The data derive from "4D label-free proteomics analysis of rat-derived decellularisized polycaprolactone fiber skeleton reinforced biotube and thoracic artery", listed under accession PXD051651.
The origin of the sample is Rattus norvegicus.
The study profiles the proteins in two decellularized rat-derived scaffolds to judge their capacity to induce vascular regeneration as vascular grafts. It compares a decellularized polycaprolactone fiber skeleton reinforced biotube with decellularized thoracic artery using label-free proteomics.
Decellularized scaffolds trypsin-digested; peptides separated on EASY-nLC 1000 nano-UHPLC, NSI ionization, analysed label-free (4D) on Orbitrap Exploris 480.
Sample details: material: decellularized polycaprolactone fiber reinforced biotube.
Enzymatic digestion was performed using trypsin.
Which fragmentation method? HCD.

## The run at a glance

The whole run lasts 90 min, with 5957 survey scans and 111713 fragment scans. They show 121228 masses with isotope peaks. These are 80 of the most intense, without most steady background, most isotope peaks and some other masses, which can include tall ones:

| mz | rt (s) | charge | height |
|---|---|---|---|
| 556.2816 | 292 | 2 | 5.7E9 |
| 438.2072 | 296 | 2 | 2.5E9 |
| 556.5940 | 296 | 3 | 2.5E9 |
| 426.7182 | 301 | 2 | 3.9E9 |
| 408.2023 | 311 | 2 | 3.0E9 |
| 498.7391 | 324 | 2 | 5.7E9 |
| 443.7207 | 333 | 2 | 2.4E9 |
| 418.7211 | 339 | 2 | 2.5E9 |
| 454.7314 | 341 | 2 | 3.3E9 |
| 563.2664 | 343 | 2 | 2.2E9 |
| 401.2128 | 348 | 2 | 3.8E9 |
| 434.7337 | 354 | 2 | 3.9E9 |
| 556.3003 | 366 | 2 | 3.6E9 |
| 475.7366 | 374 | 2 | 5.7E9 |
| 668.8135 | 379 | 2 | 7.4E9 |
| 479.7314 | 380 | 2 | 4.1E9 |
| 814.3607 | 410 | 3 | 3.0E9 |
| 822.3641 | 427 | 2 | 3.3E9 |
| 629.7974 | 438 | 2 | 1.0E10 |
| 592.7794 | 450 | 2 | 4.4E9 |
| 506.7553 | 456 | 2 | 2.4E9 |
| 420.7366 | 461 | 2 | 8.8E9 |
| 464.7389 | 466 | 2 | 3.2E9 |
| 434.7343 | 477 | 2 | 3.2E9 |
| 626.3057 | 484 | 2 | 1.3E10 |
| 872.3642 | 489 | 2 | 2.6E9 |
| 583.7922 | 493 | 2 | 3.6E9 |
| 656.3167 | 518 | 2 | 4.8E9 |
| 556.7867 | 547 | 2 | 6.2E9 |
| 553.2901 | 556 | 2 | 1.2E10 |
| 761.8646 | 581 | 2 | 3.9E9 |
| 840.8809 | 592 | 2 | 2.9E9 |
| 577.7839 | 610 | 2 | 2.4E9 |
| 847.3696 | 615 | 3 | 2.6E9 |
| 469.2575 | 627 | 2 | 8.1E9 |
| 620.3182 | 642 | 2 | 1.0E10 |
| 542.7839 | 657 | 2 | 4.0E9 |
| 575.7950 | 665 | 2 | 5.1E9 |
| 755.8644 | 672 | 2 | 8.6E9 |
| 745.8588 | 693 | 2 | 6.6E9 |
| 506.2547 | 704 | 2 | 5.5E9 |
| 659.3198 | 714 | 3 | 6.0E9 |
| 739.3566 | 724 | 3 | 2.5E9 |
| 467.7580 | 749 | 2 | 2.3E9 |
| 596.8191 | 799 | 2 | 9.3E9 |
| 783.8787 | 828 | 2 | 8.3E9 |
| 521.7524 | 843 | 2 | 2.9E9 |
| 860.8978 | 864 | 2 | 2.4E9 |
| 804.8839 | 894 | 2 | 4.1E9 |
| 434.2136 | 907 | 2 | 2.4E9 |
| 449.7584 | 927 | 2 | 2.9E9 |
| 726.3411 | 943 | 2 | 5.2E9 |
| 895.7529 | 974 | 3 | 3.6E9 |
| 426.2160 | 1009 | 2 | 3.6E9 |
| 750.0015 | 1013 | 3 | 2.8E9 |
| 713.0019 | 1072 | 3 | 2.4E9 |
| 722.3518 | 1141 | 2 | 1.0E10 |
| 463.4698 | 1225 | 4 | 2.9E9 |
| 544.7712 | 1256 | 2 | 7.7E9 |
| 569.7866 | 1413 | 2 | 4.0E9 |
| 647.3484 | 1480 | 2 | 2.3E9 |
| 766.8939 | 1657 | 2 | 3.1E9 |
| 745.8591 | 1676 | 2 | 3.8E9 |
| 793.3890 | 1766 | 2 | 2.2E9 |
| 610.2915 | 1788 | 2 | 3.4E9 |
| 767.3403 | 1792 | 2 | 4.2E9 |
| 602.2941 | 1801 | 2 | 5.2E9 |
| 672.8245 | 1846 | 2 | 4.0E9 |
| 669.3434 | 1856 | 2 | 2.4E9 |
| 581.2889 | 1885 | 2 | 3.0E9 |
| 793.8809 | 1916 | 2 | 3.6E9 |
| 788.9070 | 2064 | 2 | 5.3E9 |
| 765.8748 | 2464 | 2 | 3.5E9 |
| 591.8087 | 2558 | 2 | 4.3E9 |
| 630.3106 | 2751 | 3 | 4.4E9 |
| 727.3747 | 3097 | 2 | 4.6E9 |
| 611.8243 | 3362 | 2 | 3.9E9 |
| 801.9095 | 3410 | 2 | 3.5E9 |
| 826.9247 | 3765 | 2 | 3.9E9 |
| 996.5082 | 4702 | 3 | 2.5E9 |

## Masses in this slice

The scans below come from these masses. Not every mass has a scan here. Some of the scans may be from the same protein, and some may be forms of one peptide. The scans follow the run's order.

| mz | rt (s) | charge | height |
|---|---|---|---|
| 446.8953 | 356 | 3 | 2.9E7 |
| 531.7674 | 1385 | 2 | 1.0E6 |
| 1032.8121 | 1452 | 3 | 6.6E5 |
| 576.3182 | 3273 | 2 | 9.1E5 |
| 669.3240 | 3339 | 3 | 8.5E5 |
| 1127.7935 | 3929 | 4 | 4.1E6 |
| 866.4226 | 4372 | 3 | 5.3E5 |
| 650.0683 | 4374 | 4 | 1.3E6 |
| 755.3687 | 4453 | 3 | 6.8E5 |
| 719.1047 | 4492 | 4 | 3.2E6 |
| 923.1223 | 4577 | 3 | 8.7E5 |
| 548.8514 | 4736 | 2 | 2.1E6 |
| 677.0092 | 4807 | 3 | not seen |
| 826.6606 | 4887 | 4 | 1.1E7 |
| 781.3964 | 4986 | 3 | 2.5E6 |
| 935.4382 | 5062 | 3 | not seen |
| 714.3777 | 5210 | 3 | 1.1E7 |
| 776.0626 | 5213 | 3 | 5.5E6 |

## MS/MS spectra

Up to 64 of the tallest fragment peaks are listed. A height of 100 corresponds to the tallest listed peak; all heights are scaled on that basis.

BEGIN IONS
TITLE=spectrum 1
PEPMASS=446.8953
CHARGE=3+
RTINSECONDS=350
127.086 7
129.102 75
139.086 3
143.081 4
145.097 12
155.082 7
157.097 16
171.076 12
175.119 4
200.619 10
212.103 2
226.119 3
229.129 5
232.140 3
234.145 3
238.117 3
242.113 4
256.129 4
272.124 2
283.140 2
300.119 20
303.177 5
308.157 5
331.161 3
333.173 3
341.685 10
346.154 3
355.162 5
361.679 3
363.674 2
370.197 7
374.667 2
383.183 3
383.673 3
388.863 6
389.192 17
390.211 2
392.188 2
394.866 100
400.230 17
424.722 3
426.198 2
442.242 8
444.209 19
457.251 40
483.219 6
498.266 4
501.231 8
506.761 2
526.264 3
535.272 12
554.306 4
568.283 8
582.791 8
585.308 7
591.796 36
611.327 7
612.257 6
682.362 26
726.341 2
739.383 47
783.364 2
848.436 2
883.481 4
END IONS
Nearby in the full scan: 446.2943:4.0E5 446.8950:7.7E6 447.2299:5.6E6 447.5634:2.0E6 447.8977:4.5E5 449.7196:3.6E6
Proposed sequence: no confident match

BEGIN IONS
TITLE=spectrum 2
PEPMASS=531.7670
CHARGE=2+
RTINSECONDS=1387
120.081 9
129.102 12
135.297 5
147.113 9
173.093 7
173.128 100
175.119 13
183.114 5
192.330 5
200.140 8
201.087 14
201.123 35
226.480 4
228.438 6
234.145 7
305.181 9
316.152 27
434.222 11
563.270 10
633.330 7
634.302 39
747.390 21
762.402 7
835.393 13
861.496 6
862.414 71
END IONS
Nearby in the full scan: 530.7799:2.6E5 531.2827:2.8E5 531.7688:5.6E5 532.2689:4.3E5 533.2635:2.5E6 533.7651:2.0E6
Proposed sequence: SLDIAEEASK
Confidence: high, 99%
Source protein: Disintegrin and metalloproteinase domain-containing protein 17 (Adam17, Q9Z1K9)
Fragment assignments:
y1	147.113
y2	234.145
y3	305.181
y4	434.222
y5	563.270
y6	634.302
y7	747.390
y8	862.414
b2	201.123
b3	316.152
y1-H2O	129.102
b2-H2O	183.114
a2	173.128
internal AE-CO	173.093
internal AE	201.087

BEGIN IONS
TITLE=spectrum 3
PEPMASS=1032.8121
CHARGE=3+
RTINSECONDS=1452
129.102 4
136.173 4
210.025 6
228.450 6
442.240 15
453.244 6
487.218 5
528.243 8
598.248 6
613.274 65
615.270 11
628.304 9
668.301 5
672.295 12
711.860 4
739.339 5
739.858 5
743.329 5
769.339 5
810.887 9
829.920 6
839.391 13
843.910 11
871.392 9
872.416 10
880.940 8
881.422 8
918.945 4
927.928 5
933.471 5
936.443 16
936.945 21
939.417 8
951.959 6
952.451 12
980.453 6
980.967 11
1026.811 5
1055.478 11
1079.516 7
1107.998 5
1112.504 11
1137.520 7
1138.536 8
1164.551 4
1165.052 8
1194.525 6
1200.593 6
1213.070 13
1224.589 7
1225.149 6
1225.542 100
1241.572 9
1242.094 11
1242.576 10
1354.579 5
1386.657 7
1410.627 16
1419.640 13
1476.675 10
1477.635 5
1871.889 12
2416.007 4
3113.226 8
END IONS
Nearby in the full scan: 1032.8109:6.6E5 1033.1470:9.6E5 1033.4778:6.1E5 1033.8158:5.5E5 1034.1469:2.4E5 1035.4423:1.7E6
Proposed sequence: GDKGEQGPP[Oxidation]GPTGPQGPIGQP[Oxidation]GPSGADGEP[Oxidation]GPR
Confidence: medium, 70%
Other contenders: something else [very low, 30%]
Source protein: a variant or close relative of Collagen alpha-1(V) chain (Col5a1, Q9JI03), if the peptide is right
Fragment assignments:
y4	442.240
y6	628.304
y7	743.329
y9	871.392
y11	1055.478
y11 2+	528.243
y12	1112.504
y13	1225.542
y13 2+	613.274
y15	1410.627
y17 2+	810.887
y18 2+	839.391
y20 2+	951.959
y21 2+	980.453
y23 2+	1079.516
y25 2+	1164.551
y26 2+	1213.070
y27 2+	1241.572
b5	487.218
b6	615.270
b7	672.295
b8	769.339
b10	939.417
b12	1137.520
b13	1194.525
b15	1419.640
b16	1476.675
b18 2+	843.910
b19 2+	872.416
b20	1871.889
b20 2+	936.443
y14-H2O 2+	668.301
b6-NH3	598.248
b20-NH3 2+	927.928
prec-H2O 3+	1026.811
b20 2+ isotope	936.945
y25 2+ isotope	1165.052

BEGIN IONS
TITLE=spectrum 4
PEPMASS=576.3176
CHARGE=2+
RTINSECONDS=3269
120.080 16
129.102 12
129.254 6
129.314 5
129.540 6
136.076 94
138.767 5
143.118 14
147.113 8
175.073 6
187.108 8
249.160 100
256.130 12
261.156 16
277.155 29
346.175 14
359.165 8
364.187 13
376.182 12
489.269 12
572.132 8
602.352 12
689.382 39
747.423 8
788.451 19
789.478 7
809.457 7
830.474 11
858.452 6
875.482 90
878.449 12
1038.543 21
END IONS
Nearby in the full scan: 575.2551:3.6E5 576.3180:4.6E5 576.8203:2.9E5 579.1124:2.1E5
Proposed sequence: LYSVSLLDNK
Confidence: high, 99%
Source protein: Retinoid-inducible serine carboxypeptidase (Scpep1, Q920A6)
Fragment assignments:
y1	147.113
y2	261.156
y3	376.182
y4	489.269
y5	602.352
y6	689.382
y7	788.451
y8	875.482
y9	1038.543
b2	277.155
b3	364.187
y1-H2O	129.102
y8-NH3	858.452
b3-H2O	346.175
a2	249.160
internal SV	187.108
immonium Y	136.076

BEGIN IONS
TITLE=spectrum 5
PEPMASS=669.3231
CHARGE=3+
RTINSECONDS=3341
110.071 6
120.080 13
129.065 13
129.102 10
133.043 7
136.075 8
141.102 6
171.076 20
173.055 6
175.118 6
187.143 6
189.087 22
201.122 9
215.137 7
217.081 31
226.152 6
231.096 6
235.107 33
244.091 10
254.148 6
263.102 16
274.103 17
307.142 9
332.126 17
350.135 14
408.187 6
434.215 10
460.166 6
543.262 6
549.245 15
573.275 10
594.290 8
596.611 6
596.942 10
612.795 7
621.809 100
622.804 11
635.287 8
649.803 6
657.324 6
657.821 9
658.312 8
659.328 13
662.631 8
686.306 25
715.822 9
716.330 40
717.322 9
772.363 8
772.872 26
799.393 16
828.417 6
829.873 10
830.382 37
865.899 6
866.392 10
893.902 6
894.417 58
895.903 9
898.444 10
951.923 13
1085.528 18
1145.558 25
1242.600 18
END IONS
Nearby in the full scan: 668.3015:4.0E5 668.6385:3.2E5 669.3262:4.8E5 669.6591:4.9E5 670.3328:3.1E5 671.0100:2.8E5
Proposed sequence: DFSLTEAPPGYDSVHGVSK
Confidence: fairly high, 90%
Source protein: Poly [ADP-ribose] polymerase (Parp4, A0A096MK99)
Fragment assignments:
y8	828.417
y11	1145.558
y11 2+	573.275
y12	1242.600
y12 2+	621.809
y13 2+	657.324
y15 2+	772.363
b2	263.102
b3	350.135
y1-H2O	129.102
y12-H2O 2+	612.795
b3-H2O	332.126
a2	235.107
immonium H	110.071
immonium F	120.080
immonium Y	136.075
y13 2+ isotope	657.821

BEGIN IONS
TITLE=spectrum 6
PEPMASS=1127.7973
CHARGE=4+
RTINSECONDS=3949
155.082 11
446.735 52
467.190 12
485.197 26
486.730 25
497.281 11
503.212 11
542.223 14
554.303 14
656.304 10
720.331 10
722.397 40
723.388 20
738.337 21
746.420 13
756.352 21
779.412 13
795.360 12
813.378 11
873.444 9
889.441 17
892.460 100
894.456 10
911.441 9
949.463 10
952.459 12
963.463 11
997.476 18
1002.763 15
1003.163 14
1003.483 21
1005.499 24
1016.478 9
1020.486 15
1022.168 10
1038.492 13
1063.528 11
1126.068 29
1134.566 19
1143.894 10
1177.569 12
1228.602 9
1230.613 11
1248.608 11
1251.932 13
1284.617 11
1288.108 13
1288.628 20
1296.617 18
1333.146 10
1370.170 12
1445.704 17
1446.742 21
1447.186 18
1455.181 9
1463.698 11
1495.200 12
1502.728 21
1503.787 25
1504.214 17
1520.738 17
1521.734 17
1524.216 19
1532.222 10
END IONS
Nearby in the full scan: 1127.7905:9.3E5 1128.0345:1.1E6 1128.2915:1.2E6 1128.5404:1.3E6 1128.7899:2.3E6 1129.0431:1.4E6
Proposed sequence: no reliable match

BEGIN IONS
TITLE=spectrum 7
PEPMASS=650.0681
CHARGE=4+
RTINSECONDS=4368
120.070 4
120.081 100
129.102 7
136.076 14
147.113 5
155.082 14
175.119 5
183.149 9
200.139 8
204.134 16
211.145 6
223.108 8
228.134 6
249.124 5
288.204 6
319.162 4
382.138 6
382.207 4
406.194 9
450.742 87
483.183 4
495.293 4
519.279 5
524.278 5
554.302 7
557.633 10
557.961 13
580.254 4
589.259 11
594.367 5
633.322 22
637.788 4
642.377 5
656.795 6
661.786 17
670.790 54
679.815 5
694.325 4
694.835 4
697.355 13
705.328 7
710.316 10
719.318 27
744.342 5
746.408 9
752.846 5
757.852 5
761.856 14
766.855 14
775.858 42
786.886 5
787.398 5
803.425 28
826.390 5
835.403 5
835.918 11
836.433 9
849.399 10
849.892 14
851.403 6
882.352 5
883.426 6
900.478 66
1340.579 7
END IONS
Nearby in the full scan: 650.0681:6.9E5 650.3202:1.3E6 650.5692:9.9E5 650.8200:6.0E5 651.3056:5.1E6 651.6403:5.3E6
Proposed sequence: EDHTGKPGPEEYPLFPGINLSDGK
Confidence: high, 99%
Source protein: Collagen alpha-1(V) chain (Col5a1, Q9JI03)
Fragment assignments:
y1	147.113
y2	204.134
y3	319.162
y4	406.194
y5	519.279
y6	633.322
y7	746.408
y8	803.425
y9	900.478
y9 2+	450.742
y10 2+	524.278
b3	382.138
b4	483.183
b11 2+	589.259
b12	1340.579
b12 2+	670.790
b13 2+	719.318
b14 2+	775.858
b15 2+	849.399
y1-H2O	129.102
b11-H2O 2+	580.254
b12-H2O 2+	661.786
b13-H2O 2+	710.316
b14-H2O 2+	766.855
internal PG	155.082
internal PL-CO	183.149
internal IN-CO	200.139
internal PL	211.145
internal IN	228.134
internal PGIN	382.207
internal PGINL	495.293
immonium F	120.081
immonium Y	136.076

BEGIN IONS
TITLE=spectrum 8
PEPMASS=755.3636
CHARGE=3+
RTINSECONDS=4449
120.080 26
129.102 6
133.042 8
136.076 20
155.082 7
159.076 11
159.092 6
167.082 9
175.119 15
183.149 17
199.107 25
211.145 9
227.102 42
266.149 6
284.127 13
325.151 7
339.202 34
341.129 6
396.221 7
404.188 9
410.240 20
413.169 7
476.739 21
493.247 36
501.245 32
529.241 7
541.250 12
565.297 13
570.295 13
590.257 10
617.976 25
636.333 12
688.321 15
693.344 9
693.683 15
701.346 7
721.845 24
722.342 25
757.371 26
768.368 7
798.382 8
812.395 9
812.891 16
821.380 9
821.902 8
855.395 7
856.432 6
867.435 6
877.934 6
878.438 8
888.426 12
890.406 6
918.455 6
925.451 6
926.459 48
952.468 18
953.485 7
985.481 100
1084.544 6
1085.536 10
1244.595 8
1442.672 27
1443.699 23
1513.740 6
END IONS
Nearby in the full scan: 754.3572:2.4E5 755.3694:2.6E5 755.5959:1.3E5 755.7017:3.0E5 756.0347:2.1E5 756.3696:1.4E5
Proposed sequence: DAPEPLQAPTC[Carbamidomethyl]VPSLFHNDR
Confidence: high, 99%
Source protein: Poly [ADP-ribose] polymerase (Parp4, A0A096MK99)
Fragment assignments:
y1	175.119
y3	404.188
y4	541.250
y5	688.321
y7	888.426
y8	985.481
y8 2+	493.247
y9	1084.544
y10	1244.595
y12	1442.672
y12 2+	721.845
y13	1513.740
y13 2+	757.371
y14 2+	821.380
y15 2+	877.934
y16 2+	926.459
y18 3+	693.344
b3	284.127
b4	413.169
y14-H2O 2+	812.395
y14-NH3 2+	812.891
a2	159.076
internal PL-CO	183.149
internal PT	199.107
internal PL	211.145
internal PE	227.102
internal PLQ	339.202
internal PLQA	410.240
internal PEPLQ	565.297
internal PEPLQA	636.333
immonium F	120.080
immonium C(cam)	133.042
y18 3+ isotope	693.683
y12 2+ isotope	722.342
y15 2+ isotope	878.438

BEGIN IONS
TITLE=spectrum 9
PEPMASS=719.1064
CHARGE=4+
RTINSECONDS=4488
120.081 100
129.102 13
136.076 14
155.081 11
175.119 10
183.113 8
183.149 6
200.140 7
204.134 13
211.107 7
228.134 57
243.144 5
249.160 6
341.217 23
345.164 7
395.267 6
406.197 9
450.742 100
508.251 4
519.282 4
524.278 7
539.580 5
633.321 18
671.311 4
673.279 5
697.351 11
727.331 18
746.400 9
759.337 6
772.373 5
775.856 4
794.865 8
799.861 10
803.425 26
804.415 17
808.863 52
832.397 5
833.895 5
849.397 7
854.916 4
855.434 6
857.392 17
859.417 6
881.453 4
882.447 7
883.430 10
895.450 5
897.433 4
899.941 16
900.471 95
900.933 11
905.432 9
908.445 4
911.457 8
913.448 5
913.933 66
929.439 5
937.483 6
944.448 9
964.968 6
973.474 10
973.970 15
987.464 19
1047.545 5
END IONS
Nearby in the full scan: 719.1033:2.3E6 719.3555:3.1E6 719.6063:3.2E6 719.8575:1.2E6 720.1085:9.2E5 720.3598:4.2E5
Relative to scan 7, the neutral mass is about 276.15 Da heavier. The peaks in common include that scan's y2, y5, y6, y7, y8, y9, y9 2+ and y10 2+. Shifted by that mass, divided by the ion's charge: scan 7's b4 to 759.337 (b6 here), b11 2+ to 727.331 (b13 2+ here), b12 2+ to 808.863 (b14 2+ here), b13 2+ to 857.392 (b15 2+ here), b14 2+ to 913.933 (b16 2+ here).
Proposed sequence: LYEDHTGKPGPEEYPLFPGINLSDGK
Confidence: high, 99%
Source protein: Collagen alpha-1(V) chain (Col5a1, Q9JI03)
Fragment assignments:
y2	204.134
y5	519.282
y6	633.321
y7	746.400
y8	803.425
y9	900.471
y9 2+	450.742
y10	1047.545
y10 2+	524.278
b3	406.197
b6	759.337
b8	944.448
b13 2+	727.331
b14 2+	808.863
b14 3+	539.580
b15 2+	857.392
b16 2+	913.933
b17 2+	987.464
y1-H2O	129.102
y17-NH3 2+	908.445
b14-H2O 2+	799.861
a2	249.160
internal PG	155.081
internal IN-CO	200.140
internal IN	228.134
internal INL	341.217
internal PGPEEY	673.279
immonium F	120.081
immonium Y	136.076

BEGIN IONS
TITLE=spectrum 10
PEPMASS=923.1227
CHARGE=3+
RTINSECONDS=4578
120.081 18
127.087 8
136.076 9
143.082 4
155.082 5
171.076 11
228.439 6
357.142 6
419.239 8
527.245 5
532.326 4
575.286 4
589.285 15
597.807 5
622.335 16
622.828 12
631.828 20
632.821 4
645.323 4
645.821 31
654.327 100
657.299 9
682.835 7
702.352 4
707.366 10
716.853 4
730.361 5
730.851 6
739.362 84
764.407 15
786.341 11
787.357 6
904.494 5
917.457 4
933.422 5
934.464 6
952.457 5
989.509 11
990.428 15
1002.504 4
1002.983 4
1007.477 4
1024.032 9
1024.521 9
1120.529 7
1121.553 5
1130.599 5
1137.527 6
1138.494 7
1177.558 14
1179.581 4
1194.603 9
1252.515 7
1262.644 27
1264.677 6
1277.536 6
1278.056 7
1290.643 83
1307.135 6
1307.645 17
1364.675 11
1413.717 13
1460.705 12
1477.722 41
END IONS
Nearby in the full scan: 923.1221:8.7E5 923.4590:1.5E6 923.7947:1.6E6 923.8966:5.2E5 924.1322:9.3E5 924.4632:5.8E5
Proposed sequence: GPP[Oxidation]GRP[Oxidation]GLP[Oxidation]GADGLP[Oxidation]GP[Oxidation]P[Oxidation]GTMLM[Oxidation]LPFR
Confidence: very low, 20%
Other contenders: GPP[Oxidation]GRP[Oxidation]GLP[Oxidation]GADGLP[Oxidation]GP[Oxidation]P[Oxidation]GTM[Oxidation]LMLPFR [very low, 15%]; something else [medium, 65%]
These differ only in where the modification sits.
Source protein: Collagen alpha-1(V) chain (Col5a1, Q9JI03) (or a close relative), if the peptide is right
Fragment assignments for the first candidate:
y3	419.239
y4	532.326
y8	1024.521
y10	1194.603
y10 2+	597.807
y11	1307.645
y11 2+	654.327
y12	1364.675
y12 2+	682.835
y13	1477.722
y13 2+	739.362
y17 2+	917.457
y25 2+	1307.135
b2	155.082
b8	764.407
b10	934.464
b12	1120.529
b13	1177.558
b13 2+	589.285
b14	1290.643
b14 2+	645.821
b15 2+	702.352
b16	1460.705
b16 2+	730.851
y10-CH4SO	1130.599
y11-H2O 2+	645.323
y13-CH4SO	1413.717
y13-CH4SO 2+	707.366
y13-H2O 2+	730.361
a2	127.087
a14	1262.644
internal P[Oxidation]G-CO	143.082
internal P[Oxidation]G	171.076
internal P[Oxidation]GAD	357.142
internal P[Oxidation]GADGL	527.245
immonium F	120.081

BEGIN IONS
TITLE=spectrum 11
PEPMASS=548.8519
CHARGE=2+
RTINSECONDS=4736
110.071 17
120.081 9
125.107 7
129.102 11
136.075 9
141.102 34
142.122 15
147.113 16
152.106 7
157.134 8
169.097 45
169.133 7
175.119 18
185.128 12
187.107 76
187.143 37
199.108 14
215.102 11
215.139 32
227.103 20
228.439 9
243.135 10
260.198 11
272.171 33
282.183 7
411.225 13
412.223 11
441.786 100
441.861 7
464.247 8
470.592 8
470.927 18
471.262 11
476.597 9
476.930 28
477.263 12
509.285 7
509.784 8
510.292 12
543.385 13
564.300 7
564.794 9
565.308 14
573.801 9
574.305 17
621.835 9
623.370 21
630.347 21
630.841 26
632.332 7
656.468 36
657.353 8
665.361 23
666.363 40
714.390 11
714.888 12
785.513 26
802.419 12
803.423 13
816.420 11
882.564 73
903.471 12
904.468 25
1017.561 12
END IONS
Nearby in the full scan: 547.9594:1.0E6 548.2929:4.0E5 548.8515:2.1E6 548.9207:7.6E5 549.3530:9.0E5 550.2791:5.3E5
Proposed sequence: LTPELGLILK
Confidence: high, 99%
Source protein: Poly [ADP-ribose] polymerase (Parp4, A0A096MK99)
Fragment assignments:
y1	147.113
y2	260.198
y5	543.385
y6	656.468
y7	785.513
y8	882.564
y8 2+	441.786
b2	215.139
y1-H2O	129.102
a2	187.143
internal PELGL	510.292

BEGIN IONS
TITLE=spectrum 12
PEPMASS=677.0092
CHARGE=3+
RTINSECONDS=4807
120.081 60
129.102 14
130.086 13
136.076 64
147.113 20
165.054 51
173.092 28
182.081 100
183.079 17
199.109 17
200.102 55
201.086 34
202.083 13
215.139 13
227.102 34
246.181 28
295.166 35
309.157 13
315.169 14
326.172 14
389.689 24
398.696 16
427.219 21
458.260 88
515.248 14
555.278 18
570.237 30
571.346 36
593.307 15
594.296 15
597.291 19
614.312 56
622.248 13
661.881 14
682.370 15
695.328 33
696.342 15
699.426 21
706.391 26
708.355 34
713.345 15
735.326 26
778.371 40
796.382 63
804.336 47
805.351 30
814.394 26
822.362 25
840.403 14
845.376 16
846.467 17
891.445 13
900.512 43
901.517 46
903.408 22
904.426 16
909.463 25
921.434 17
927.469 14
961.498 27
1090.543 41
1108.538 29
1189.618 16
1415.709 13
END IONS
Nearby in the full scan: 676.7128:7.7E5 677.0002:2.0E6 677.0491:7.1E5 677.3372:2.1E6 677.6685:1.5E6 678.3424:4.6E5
Proposed sequence: AELSNVPEVEDFQLPDVK
Confidence: high, 99%
Source protein: Poly [ADP-ribose] polymerase (Parp4, A0A096MK99)
Fragment assignments:
y1	147.113
y2	246.181
y4	458.260
y5	571.346
y7	846.467
y8	961.498
y9	1090.543
y10	1189.618
y12	1415.709
y12 2+	708.355
b2	201.086
b5	515.248
b6	614.312
b8	840.403
y1-H2O	129.102
y1-NH3	130.086
y6-NH3	682.370
b2-H2O	183.079
b6-NH3	597.291
a2	173.092
internal LSN	315.169
internal VPE	326.172
internal PEVED	570.237
immonium F	120.081

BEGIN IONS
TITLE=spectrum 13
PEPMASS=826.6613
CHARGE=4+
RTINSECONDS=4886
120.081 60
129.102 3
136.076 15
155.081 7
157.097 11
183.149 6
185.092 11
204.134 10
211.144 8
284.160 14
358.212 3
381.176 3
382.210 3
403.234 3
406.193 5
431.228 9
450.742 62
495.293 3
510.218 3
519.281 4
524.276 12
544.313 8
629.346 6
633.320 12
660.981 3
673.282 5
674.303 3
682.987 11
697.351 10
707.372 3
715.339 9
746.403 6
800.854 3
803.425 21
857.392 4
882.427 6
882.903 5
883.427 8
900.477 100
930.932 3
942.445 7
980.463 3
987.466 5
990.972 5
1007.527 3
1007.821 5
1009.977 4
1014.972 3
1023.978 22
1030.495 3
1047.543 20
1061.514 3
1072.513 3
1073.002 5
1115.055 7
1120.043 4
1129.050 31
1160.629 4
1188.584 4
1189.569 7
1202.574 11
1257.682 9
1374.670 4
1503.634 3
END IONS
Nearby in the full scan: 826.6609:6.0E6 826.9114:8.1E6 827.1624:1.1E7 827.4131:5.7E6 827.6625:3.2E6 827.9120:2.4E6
Compared with scan 9, this peptide measures about 430.22 Da heavier. The peaks in common include scan 9's y5, y6, y7, y8, y9, y9 2+, y10 and y10 2+. Moved by the same mass, divided by the ion's charge: that scan's b8 to 1374.670 (b12 here), b13 2+ to 942.445 (b17 2+ here), b14 2+ to 1023.978 (b18 2+ here), b14 3+ to 682.987 (b18 3+ here), b16 2+ to 1129.050 (b20 2+ here).
Proposed sequence: SPVFLYEDHTGKPGPEEYPLFPGINLSDGK
Confidence: high, 99%
Source protein: Collagen alpha-1(V) chain (Col5a1, Q9JI03)
Fragment assignments:
y2	204.134
y4	406.193
y5	519.281
y6	633.320
y7	746.403
y8	803.425
y9	900.477
y9 2+	450.742
y10	1047.543
y10 2+	524.276
y11	1160.629
y12	1257.682
y12 2+	629.346
b2	185.092
b3	284.160
b4	431.228
b5	544.313
b6	707.372
b12	1374.670
b17 2+	942.445
b18 2+	1023.978
b18 3+	682.987
b19 3+	715.339
b20 2+	1129.050
b21 2+	1202.574
y1-H2O	129.102
b18-H2O 2+	1014.972
b20-H2O 2+	1120.043
a2	157.097
a4	403.234
internal PG	155.081
internal PL-CO	183.149
internal PL	211.144
internal PLF	358.212
internal PGPE	381.176
internal PGIN	382.210
internal PGINL	495.293
internal PGPEE	510.218
internal PGPEEY	673.282
immonium F	120.081
immonium Y	136.076

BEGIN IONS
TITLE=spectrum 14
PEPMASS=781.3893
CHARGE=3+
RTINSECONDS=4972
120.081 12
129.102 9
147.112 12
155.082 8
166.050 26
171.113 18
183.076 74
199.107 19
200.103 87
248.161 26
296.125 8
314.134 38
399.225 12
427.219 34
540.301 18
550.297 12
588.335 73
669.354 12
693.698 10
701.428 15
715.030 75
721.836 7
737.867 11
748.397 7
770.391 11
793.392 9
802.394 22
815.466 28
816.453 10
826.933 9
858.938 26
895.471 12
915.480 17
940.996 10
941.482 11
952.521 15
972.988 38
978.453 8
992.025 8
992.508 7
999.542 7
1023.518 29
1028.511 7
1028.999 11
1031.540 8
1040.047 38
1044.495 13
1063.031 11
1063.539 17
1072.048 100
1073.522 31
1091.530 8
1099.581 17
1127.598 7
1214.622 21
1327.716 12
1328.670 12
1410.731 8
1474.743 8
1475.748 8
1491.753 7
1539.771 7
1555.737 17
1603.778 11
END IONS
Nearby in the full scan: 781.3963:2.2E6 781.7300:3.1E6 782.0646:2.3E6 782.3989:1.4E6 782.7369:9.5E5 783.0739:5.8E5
Proposed sequence: AQPTDLLEM[Oxidation]LDFHNLPSGVTK
Confidence: fairly high, 90%
Source protein: Collagen alpha-1(V) chain (Col5a1, Q9JI03)
Fragment assignments:
y1	147.112
y2	248.161
y6	588.335
y7	701.428
y8	815.466
y9	952.521
y10	1099.581
y10 2+	550.297
y11	1214.622
y12	1327.716
y13	1474.743
y13 2+	737.867
y14	1603.778
y14 2+	802.394
y15 2+	858.938
y16 2+	915.480
y17 2+	972.988
y18 2+	1023.518
y19 2+	1072.048
y19 3+	715.030
b2	200.103
y1-H2O	129.102
y8-H2O 2+	399.225
y13-CH4SO	1410.731
y14-CH4SO 2+	770.391
y14-H2O 2+	793.392
y15-CH4SO 2+	826.933
y17-CH4SO 2+	940.996
y19-CH4SO 2+	1040.047
y19-H2O 2+	1063.031
y19-NH3 2+	1063.539
b2-NH3	183.076
internal PT-CO	171.113
internal PT	199.107
internal PTD-H2O	296.125
internal PTD	314.134
internal PTDL	427.219
internal PTDLL	540.301
immonium F	120.081
y13 isotope	1475.748

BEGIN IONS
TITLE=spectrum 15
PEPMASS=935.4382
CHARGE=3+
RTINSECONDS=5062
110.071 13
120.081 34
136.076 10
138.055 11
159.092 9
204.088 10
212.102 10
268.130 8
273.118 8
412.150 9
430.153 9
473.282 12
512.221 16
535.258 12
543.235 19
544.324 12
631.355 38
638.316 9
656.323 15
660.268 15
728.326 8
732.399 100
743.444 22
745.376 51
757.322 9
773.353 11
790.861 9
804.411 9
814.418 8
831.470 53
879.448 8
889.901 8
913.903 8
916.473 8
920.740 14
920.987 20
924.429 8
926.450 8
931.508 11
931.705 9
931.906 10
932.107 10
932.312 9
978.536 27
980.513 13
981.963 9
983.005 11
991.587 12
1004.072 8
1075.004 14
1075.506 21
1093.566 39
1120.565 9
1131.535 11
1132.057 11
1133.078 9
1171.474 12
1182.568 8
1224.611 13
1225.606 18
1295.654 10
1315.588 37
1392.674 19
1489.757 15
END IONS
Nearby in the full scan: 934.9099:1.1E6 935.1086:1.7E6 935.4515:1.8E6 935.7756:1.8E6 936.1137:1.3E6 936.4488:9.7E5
Proposed sequence: GDGAELIWDKDDPPAMDFVTSAANLR
Confidence: fairly high, 90%
Source protein: SUMO-activating enzyme subunit 2 (Uba2, B1WC32)
Fragment assignments:
y4	473.282
y5	544.324
y6	631.355
y7	732.399
y8	831.470
y9	978.536
y10	1093.566
y11	1224.611
y12	1295.654
y13	1392.674
y14	1489.757
y14 2+	745.376
y18 2+	981.963
y19 2+	1075.004
y20 2+	1131.535
b5	430.153
b6	543.235
b7	656.323
b12	1315.588
b15 2+	790.861
b17 2+	913.903
b5-H2O	412.150
b7-H2O	638.316
immonium F	120.081
immonium W	159.092
y19 2+ isotope	1075.506
y11 isotope	1225.606

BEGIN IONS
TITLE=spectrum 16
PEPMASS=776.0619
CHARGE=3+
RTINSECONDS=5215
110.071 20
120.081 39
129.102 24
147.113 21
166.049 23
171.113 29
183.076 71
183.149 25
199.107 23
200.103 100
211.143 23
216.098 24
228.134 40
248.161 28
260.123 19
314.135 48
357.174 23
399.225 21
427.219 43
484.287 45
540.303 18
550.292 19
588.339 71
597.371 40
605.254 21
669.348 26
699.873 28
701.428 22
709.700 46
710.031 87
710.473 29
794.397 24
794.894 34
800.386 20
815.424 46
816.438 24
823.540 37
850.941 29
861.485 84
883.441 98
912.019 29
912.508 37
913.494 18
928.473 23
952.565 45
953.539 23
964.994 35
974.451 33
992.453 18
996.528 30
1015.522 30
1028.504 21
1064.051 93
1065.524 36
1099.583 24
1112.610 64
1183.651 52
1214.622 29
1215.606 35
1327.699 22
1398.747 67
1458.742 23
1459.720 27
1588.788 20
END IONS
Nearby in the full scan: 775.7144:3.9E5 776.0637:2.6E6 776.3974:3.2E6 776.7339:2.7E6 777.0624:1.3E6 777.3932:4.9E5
Compared with scan 14, the neutral mass is about 15.98 Da lighter. Shared peaks include that scan's y1, y2, y6, y7, y10, y10 2+, y11 and y12. Moved by the same mass, divided by the ion's charge: that scan's y13 to 1458.742, y14 2+ to 794.397, y15 2+ to 850.941, y17 2+ to 964.994, y18 2+ to 1015.522.
Proposed sequence: AQPTDLLEMLDFHNLPSGVTK
Confidence: high, 99%
Source protein: Collagen alpha-1(V) chain (Col5a1, Q9JI03)
Fragment assignments:
y1	147.113
y2	248.161
y6	588.339
y7	701.428
y10	1099.583
y10 2+	550.292
y11	1214.622
y12	1327.699
y13	1458.742
y14 2+	794.397
y15 2+	850.941
y17 2+	964.994
y18 2+	1015.522
y19 2+	1064.051
y19 3+	709.700
b2	200.103
y1-H2O	129.102
y8-H2O 2+	399.225
b2-NH3	183.076
internal PTD	314.135
internal PTDL	427.219
internal PTDLL	540.303
internal PTDLLE	669.348
immonium H	110.071
immonium F	120.081
y19 3+ isotope	710.031
y14 2+ isotope	794.894

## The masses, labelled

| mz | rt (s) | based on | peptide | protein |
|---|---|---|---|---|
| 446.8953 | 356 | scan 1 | unknown | - |
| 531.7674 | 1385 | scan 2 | SLDIAEEASK | Adam17 |
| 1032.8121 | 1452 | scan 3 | GDKGEQGPP[Oxidation]GPTGPQGPIGQP[Oxidation]GPSGADGEP[Oxidation]GPR (uncertain) | a variant or close relative of Col5a1, if the peptide is right |
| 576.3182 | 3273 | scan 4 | LYSVSLLDNK | Scpep1 |
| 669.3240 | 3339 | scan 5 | DFSLTEAPPGYDSVHGVSK | Parp4 |
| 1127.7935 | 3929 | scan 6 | unknown | - |
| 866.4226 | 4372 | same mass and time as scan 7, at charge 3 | EDHTGKPGPEEYPLFPGINLSDGK | Col5a1 |
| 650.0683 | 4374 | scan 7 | EDHTGKPGPEEYPLFPGINLSDGK | Col5a1 |
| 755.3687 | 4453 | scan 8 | DAPEPLQAPTC[Carbamidomethyl]VPSLFHNDR | Parp4 |
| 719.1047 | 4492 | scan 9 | LYEDHTGKPGPEEYPLFPGINLSDGK | Col5a1 |
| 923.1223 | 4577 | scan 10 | GPP[Oxidation]GRP[Oxidation]GLP[Oxidation]GADGLP[Oxidation]GP[Oxidation]P[Oxidation]GTMLM[Oxidation]LPFR (only a guess) | Col5a1 (or a close relative), if the peptide is right |
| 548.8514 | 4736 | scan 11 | LTPELGLILK | Parp4 |
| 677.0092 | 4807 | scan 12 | AELSNVPEVEDFQLPDVK | Parp4 |
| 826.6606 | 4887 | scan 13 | SPVFLYEDHTGKPGPEEYPLFPGINLSDGK | Col5a1 |
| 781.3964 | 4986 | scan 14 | AQPTDLLEM[Oxidation]LDFHNLPSGVTK | Col5a1 |
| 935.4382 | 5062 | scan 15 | GDGAELIWDKDDPPAMDFVTSAANLR | Uba2 |
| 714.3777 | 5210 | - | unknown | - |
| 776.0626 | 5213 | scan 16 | AQPTDLLEMLDFHNLPSGVTK | Col5a1 |

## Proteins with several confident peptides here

- Scans 5, 8, 11 and 12: 4 peptides of Poly [ADP-ribose] polymerase (Parp4, A0A096MK99). These scans cover residues 526-544, 596-613, 1073-1092 and 1671-1680 of its 1819 residues.
- Scans 7, 9, 13, 14 and 16: 4 peptides of Collagen alpha-1(V) chain (Col5a1, Q9JI03). These scans cover residues 37-57 and 135-164 of its 1840 residues. Scans 3 and 10 may belong here too.